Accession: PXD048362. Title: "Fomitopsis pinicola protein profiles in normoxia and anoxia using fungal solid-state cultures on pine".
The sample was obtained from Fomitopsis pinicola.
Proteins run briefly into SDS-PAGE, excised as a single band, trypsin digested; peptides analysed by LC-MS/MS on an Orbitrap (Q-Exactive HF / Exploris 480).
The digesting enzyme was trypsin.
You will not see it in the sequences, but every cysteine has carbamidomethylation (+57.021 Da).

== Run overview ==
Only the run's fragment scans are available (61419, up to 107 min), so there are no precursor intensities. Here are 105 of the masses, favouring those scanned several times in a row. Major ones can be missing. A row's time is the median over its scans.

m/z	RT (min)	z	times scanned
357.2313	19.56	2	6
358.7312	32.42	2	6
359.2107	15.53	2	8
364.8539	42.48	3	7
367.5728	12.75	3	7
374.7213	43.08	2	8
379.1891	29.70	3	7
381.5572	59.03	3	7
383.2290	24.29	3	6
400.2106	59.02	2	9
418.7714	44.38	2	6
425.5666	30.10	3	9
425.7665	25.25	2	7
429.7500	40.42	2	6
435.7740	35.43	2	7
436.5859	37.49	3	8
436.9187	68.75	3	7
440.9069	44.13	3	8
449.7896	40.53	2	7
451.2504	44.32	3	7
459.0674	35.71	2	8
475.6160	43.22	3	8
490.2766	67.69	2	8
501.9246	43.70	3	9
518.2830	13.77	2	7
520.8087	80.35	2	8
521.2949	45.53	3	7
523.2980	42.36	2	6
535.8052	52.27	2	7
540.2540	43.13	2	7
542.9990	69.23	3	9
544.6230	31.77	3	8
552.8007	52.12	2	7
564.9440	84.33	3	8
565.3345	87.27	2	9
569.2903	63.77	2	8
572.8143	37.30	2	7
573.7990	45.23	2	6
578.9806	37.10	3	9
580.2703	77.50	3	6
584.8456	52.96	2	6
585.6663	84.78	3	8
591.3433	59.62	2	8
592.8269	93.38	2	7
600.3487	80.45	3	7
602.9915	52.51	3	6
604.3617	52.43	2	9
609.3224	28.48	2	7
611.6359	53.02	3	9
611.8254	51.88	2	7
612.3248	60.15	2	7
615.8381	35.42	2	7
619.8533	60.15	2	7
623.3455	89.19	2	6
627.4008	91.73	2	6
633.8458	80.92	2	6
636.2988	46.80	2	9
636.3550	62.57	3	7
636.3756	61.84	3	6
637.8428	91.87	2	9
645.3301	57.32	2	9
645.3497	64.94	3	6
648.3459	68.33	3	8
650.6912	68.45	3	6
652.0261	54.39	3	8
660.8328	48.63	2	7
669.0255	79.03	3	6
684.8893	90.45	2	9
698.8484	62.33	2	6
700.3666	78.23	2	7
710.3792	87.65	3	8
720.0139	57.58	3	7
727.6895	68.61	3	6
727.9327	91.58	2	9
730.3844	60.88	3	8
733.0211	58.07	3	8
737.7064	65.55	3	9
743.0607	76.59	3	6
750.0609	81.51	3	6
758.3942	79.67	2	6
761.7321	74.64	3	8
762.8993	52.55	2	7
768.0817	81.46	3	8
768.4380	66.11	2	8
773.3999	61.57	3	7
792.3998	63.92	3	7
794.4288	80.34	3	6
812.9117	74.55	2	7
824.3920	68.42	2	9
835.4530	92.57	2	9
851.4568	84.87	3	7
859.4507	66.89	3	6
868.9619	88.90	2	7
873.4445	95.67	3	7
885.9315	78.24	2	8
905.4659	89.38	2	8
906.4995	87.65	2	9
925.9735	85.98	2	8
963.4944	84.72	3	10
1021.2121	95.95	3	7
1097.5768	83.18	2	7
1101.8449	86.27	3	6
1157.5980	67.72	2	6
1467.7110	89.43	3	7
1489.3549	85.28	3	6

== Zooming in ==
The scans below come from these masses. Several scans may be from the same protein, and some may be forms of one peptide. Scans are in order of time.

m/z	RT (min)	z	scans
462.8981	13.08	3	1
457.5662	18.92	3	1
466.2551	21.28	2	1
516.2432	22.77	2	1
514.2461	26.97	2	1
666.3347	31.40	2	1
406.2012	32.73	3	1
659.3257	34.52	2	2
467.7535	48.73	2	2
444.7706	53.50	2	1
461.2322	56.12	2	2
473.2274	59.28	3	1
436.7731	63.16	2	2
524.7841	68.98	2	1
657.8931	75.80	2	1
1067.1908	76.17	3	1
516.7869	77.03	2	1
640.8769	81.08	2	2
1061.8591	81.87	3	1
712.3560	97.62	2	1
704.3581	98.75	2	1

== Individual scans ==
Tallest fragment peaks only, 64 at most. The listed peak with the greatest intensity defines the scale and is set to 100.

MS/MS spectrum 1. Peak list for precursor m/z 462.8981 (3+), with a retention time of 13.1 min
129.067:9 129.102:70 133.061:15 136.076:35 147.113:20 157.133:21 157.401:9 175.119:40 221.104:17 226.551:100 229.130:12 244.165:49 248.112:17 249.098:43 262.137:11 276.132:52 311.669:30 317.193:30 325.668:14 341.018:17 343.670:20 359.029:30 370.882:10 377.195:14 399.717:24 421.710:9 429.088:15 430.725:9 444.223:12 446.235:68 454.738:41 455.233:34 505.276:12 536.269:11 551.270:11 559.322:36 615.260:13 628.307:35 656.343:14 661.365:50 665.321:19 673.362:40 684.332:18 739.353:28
Peptide: HKSDM[+15.9949]VNLEAAR [confident]
Peak assignments:
175.119  y1
229.130  y2-NH3
317.193  y3
446.235  y4
559.322  y5
615.260  b5
656.343  y6-NH3
673.362  y6

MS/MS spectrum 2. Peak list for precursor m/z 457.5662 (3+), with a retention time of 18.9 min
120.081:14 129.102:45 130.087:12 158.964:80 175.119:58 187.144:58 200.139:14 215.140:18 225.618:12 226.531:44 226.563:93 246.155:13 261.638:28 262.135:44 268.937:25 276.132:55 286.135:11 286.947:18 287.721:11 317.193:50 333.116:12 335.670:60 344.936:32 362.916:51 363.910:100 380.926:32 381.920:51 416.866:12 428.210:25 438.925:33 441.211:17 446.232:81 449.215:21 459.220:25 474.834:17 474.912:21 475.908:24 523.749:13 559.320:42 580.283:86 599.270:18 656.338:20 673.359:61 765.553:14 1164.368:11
Against scan 1, the neutral mass is about 16.00 Da lighter. Recurring here: scan 1's y1, y3, y4, y5 and y6.
Peptide: HKSDMVNLEAAR [confident]
Peak assignments:
175.119  y1
246.155  y2
317.193  y3
446.232  y4
559.320  y5
656.338  y6-NH3
673.359  y6

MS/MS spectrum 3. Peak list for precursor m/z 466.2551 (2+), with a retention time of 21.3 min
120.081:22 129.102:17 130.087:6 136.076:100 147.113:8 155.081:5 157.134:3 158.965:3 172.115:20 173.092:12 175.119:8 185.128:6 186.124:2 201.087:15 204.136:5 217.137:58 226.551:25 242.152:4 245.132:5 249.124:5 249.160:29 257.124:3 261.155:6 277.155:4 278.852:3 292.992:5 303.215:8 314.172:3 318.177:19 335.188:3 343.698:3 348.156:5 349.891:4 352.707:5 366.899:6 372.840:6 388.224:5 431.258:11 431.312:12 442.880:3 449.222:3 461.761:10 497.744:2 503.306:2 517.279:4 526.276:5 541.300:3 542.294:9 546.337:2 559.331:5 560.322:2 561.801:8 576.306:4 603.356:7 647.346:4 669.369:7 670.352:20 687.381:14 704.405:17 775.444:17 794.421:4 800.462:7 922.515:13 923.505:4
Peptide: MIQQLGGGK [confident]
Peak assignments:
129.102  y1-H2O
130.087  y1-NH3
147.113  y1
186.124  y2-H2O
204.136  y2
217.137  a2
245.132  b2
261.155  y3
318.177  y4
431.258  y5
542.294  y6-NH3
559.331  y6
670.352  y7-NH3
687.381  y7
800.462  y8
Probably co-isolated: YLAEFATGDKRK, charge 3, m/z 466.92; its peaks: b2 277.155, y2 303.215, y3 431.312, y4 546.337, y5 603.356, y6 704.405, y7 775.444, y8 922.515

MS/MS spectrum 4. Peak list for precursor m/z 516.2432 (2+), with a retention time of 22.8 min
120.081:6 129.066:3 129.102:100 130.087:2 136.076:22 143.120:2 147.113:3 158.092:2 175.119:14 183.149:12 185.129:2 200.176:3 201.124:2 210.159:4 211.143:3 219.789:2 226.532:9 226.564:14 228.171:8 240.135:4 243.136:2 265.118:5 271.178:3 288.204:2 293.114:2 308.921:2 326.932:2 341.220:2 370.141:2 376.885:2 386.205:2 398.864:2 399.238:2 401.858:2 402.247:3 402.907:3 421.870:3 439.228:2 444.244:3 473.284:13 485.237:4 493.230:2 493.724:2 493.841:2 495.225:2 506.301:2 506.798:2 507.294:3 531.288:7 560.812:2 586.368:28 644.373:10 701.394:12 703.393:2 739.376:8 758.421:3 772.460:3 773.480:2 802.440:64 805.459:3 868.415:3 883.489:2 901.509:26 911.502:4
Peptide: YENSSYLR [fairly confident]
Peak assignments:
136.076  immonium Y
158.092  y1-NH3
175.119  y1
265.118  a2
271.178  y2-NH3
288.204  y2
293.114  b2
739.376  y6
868.415  y7
Probably co-isolated: KVTDIGQLR, charge 2, m/z 515.31; its peaks: b2 228.171, b4 444.244, y4 473.284, y5 586.368, y6 701.394, y7 802.440, y8 901.509

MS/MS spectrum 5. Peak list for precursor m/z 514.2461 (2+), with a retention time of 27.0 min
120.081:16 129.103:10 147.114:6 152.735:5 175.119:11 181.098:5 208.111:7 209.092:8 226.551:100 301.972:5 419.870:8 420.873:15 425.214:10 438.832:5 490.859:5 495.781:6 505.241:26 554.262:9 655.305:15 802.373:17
Peptide: QPFTEYSR [confident]
Peak assignments:
120.081  immonium F
175.119  y1
208.111  b2-H2O
209.092  b2-NH3
425.214  y3
505.241  p-H2O(2+)
554.262  y4
655.305  y5
802.373  y6

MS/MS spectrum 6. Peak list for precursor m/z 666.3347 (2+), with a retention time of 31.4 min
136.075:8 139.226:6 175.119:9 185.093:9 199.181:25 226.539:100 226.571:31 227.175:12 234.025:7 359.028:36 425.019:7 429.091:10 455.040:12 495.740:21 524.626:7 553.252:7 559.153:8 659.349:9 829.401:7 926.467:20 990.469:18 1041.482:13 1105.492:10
Peptide: IIDPSM[+15.9949]AQGVER [fairly confident]
Peak assignments:
175.119  y1
199.181  a2
227.175  b2
495.740  y9(2+)
553.252  y10(2+)
659.349  y6
926.467  y9-CH4SO
990.469  y9
1105.492  y10

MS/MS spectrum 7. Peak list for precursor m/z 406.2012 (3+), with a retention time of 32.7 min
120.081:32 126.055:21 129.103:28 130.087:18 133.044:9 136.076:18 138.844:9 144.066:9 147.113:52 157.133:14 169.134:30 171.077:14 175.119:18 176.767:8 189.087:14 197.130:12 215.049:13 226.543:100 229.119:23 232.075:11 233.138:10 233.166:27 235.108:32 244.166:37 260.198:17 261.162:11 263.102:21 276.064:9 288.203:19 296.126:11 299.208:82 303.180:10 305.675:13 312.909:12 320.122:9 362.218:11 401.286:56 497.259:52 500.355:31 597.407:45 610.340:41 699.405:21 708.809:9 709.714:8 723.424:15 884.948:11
Peptide: ACDFLLGHQR [confident]
Peak assignments:
120.081  immonium F
133.044  immonium C(cam)
175.119  y1
232.075  b2
303.180  y2
305.675  y5(2+)
362.218  y6(2+)
497.259  y4
610.340  y5
723.424  y6

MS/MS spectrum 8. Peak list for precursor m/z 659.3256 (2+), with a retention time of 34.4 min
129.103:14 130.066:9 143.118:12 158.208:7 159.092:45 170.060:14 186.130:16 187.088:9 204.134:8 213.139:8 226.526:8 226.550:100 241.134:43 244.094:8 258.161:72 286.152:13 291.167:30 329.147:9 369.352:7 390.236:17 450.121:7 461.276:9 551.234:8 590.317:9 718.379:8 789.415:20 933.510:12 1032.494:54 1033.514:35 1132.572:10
Peptide: WVNEAQEAVSGK [confident]
Peak assignments:
129.103  y1-H2O
159.092  immonium W
204.134  y2
244.094  int. NE
258.161  a2
286.152  b2
291.167  y3
329.147  int. EAQ
390.236  y4
461.276  y5
590.317  y6
718.379  y7
789.415  y8
1032.494  y10

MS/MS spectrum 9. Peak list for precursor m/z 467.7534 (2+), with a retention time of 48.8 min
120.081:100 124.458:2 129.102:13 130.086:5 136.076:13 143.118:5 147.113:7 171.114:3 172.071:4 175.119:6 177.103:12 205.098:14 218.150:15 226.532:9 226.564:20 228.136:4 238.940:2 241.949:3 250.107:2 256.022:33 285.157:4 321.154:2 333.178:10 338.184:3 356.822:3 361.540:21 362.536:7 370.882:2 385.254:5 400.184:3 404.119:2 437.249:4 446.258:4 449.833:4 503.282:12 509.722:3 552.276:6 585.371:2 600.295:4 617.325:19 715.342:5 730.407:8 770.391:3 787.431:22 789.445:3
Peptide: FGLNGLDAK [confident]
Peak assignments:
120.081  immonium F
129.102  y1-H2O
130.086  y1-NH3
143.118  int. GL-CO
147.113  y1
171.114  int. GL
172.071  int. NG
177.103  a2
205.098  b2
218.150  y2
228.136  int. LN
285.157  int. GLN
333.178  y3
400.184  int. NGLD
446.258  y4
503.282  y5
600.295  y6-NH3
617.325  y6
730.407  y7
770.391  b8-H2O
787.431  y8

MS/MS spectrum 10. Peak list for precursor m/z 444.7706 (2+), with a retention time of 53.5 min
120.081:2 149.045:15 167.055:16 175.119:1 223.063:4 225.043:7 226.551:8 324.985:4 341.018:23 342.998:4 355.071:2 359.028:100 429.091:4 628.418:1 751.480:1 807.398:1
Peptide: M[+15.9949]LNLIIR [leaning]; alternatively M[+15.9949]INLIIR [doubtful]
The sequence fits with Ile and with Leu.
Peak assignments (first sequence):
175.119  y1
628.418  y5

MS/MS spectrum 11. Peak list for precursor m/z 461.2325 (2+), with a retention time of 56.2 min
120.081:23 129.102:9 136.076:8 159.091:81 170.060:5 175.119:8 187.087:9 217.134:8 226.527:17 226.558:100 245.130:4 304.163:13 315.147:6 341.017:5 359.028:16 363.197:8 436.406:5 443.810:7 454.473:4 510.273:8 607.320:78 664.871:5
Peptide: GAWPFSTR [confident]
Peak assignments:
120.081  immonium F
159.091  immonium W
175.119  y1
217.134  int. PF-CO
245.130  int. PF
304.163  y5(2+)
315.147  b3
363.197  y3
510.273  y4
607.320  y5

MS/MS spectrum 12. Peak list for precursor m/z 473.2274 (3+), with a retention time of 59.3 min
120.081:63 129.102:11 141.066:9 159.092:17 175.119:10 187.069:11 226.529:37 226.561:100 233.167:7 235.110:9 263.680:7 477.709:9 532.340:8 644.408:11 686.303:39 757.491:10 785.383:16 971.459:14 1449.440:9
Peptide: ADFLWVGHEGMR [fairly confident]
Peak assignments:
120.081  immonium F
159.092  immonium W
175.119  y1
187.069  b2
477.709  y8-NH3(2+)
686.303  y6
785.383  y7
971.459  y8

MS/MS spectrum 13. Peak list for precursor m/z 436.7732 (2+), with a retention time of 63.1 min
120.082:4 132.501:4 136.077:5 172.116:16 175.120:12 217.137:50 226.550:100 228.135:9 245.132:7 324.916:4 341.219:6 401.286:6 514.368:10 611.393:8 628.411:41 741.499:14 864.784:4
Peptide: MLNLIIR [leaning]; alternatively MINLIIR [doubtful]
The sequence fits with Ile and with Leu.
Peak assignments (first sequence):
175.120  y1
217.137  a2
228.135  int. LN
245.132  b2
341.219  int. LNL
401.286  y3
514.368  y4
611.393  y5-NH3
628.411  y5
741.499  y6

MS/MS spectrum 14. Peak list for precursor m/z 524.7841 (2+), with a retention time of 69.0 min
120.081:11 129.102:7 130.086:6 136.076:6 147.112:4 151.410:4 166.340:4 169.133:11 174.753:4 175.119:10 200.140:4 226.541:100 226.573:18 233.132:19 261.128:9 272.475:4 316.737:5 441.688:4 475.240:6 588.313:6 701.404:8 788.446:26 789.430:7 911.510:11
Peptide: M[+15.9949]LSLINWR [confident]
Peak assignments:
175.119  y1
233.132  a2
261.128  b2
475.240  y3
701.404  y5
788.446  y6

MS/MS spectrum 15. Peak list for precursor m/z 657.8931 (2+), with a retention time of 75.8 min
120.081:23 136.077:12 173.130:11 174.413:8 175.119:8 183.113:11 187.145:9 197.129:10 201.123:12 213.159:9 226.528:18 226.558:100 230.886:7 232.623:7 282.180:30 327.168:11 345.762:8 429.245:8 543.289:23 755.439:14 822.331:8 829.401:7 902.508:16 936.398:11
Peptide: VTVIFVLGGPGAGK [fairly confident]
Peak assignments:
120.081  immonium F
173.130  a2
183.113  b2-H2O
201.123  b2
282.180  b3-H2O
429.245  y5
543.289  y7
755.439  y9
902.508  y10

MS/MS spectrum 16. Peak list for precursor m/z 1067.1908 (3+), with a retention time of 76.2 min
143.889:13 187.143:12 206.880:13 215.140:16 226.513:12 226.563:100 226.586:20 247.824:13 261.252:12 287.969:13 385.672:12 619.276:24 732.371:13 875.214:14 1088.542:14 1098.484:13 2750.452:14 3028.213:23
Peptide: TLATLAVTHPQSVAACNM[+15.9949]DLENLISDQNR via the M+1 peak [tentative]
Peak assignments:
187.143  a2
215.140  b2
619.276  y5
732.371  y6
1088.542  y9

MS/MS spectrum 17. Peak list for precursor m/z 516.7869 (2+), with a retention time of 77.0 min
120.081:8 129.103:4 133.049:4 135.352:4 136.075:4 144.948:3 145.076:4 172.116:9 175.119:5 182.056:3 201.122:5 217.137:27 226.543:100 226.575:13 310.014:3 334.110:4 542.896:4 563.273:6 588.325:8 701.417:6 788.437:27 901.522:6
Against scan 14, this peptide measures about 15.99 Da lighter. Recurring here: scan 14's y1, y5 and y6.
Peptide: MLSLINWR [confident]
Peak assignments:
175.119  y1
217.137  a2
588.325  y4
701.417  y5
788.437  y6
901.522  y7

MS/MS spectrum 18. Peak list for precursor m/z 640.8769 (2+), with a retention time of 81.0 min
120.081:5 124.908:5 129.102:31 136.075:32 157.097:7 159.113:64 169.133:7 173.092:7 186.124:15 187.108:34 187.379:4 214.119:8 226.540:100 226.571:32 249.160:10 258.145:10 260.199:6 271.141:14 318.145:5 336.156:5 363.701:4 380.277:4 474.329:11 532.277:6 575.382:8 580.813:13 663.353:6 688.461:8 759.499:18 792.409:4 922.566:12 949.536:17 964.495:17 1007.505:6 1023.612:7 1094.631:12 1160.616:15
Peptide: SVATYAITTLLK [confident]
Peak assignments:
129.102  y1-H2O
136.075  immonium Y
159.113  a2
187.108  b2
258.145  b3
260.199  y2
318.145  int. ATY-H2O
336.156  int. ATY
474.329  y4
575.382  y5
688.461  y6
759.499  y7
922.566  y8
1023.612  y9
Probably co-isolated: GVNVIYDPVGMIKDCLK, charge 3, m/z 641.00; its peaks: b2 157.097, b3 271.141, y5 663.353, y8 964.495, y10 1160.616

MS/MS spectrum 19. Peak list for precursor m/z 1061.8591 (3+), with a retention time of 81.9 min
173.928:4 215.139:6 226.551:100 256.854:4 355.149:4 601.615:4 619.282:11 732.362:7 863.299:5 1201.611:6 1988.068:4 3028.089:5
Peptide: TLATLAVTHPQSVAACNMDLENLISDQNR via the M+1 peak [tentative]
Peak assignments:
215.139  b2
619.282  y5
732.362  y6
1201.611  y10

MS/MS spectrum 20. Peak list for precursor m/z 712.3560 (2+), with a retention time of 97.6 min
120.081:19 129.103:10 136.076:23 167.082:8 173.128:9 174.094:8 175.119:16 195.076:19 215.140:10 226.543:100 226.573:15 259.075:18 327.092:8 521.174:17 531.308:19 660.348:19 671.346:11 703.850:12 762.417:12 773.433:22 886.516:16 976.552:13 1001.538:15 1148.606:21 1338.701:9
Peptide: QM[+15.9949]FDLLEGWLR [confident]
Peak assignments:
120.081  immonium F
175.119  y1
259.075  b2-NH3
521.174  b4-NH3
531.308  y4
660.348  y5
703.850  p-NH3(2+)
773.433  y6
886.516  y7
1001.538  y8
1148.606  y9

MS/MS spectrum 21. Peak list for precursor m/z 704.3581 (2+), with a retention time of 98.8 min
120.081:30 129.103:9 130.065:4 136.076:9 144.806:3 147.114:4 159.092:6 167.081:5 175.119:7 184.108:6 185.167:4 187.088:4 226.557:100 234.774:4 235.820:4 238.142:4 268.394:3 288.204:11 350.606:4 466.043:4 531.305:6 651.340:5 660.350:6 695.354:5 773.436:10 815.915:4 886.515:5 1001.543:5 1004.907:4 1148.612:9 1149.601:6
Compared with scan 20, this peptide measures about 16.00 Da lighter. The peaks in common include scan 20's y1, y4, y5, y6, y7, y8 and y9.
Peptide: QMFDLLEGWLR [confident]
Peak assignments:
120.081  immonium F
159.092  immonium W
175.119  y1
288.204  y2
531.305  y4
660.350  y5
695.354  p-H2O(2+)
773.436  y6
886.515  y7
1001.543  y8
1148.612  y9

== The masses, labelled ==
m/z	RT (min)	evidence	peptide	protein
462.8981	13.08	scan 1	HKSDM[+15.9949]VNLEAAR	Coatomer subunit gamma (S8EGN7)
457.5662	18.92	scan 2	HKSDMVNLEAAR	Coatomer subunit gamma (S8EGN7)
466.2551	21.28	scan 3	MIQQLGGGK	Coatomer subunit gamma (S8EGN7)
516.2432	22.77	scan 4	YENSSYLR	Terpene cyclase/mutase family member (S8FHP1)
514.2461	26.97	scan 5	QPFTEYSR	Terpene cyclase/mutase family member (S8FHP1)
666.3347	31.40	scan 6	IIDPSM[+15.9949]AQGVER	Coatomer subunit gamma (S8EGN7)
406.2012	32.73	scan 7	ACDFLLGHQR	Terpene cyclase/mutase family member (S8FHP1)
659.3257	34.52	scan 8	WVNEAQEAVSGK	Coatomer subunit gamma (S8EGN7)
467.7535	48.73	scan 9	FGLNGLDAK	Coatomer subunit gamma (S8EGN7)
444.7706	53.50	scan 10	M[+15.9949]LNLIIR (I or L uncertain)	Terpene cyclase/mutase family member (S8FHP1)
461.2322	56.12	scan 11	GAWPFSTR	Terpene cyclase/mutase family member (S8FHP1)
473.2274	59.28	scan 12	ADFLWVGHEGMR	Terpene cyclase/mutase family member (S8FHP1)
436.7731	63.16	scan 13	MLNLIIR (I or L uncertain)	Terpene cyclase/mutase family member (S8FHP1)
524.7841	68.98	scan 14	M[+15.9949]LSLINWR	Sm protein B (A0A165RH89)
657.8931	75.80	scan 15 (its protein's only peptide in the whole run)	VTVIFVLGGPGAGK	Uridylate kinase (A0A165NEF7) (rests on one peptide)
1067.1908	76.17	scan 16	TLATLAVTHPQSVAACNM[+15.9949]DLENLISDQNR via the M+1 peak (uncertain)	Coatomer subunit gamma (S8EGN7), if the peptide is right
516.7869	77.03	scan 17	MLSLINWR	Sm protein B (A0A165RH89)
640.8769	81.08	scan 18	SVATYAITTLLK	Coatomer subunit gamma (S8EGN7)
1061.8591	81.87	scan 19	TLATLAVTHPQSVAACNMDLENLISDQNR via the M+1 peak (uncertain)	Coatomer subunit gamma (S8EGN7), if the peptide is right
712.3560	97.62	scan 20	QM[+15.9949]FDLLEGWLR	Coatomer subunit gamma (S8EGN7)
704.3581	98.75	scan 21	QMFDLLEGWLR	Coatomer subunit gamma (S8EGN7)

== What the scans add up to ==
- Scans 1, 2, 3, 6, 8, 9, 18, 20 and 21: 7 peptides of Coatomer subunit gamma (FOMPIDRAFT_1115899, S8EGN7, Fomitopsis schrenkii). These scans cover residues 127-138, 173-184, 244-252, 285-307, 374-385 and 533-541 of its 925 residues. Scans 16 and 19 may belong here too.
- Scans 4, 5, 7, 10, 11, 12 and 13: 6 peptides of Terpene cyclase/mutase family member (FOMPIDRAFT_1023482, S8FHP1, Fomitopsis schrenkii). These scans cover residues 17-24, 343-349, 368-379, 442-449, 605-612 and 614-623 of its 748 residues.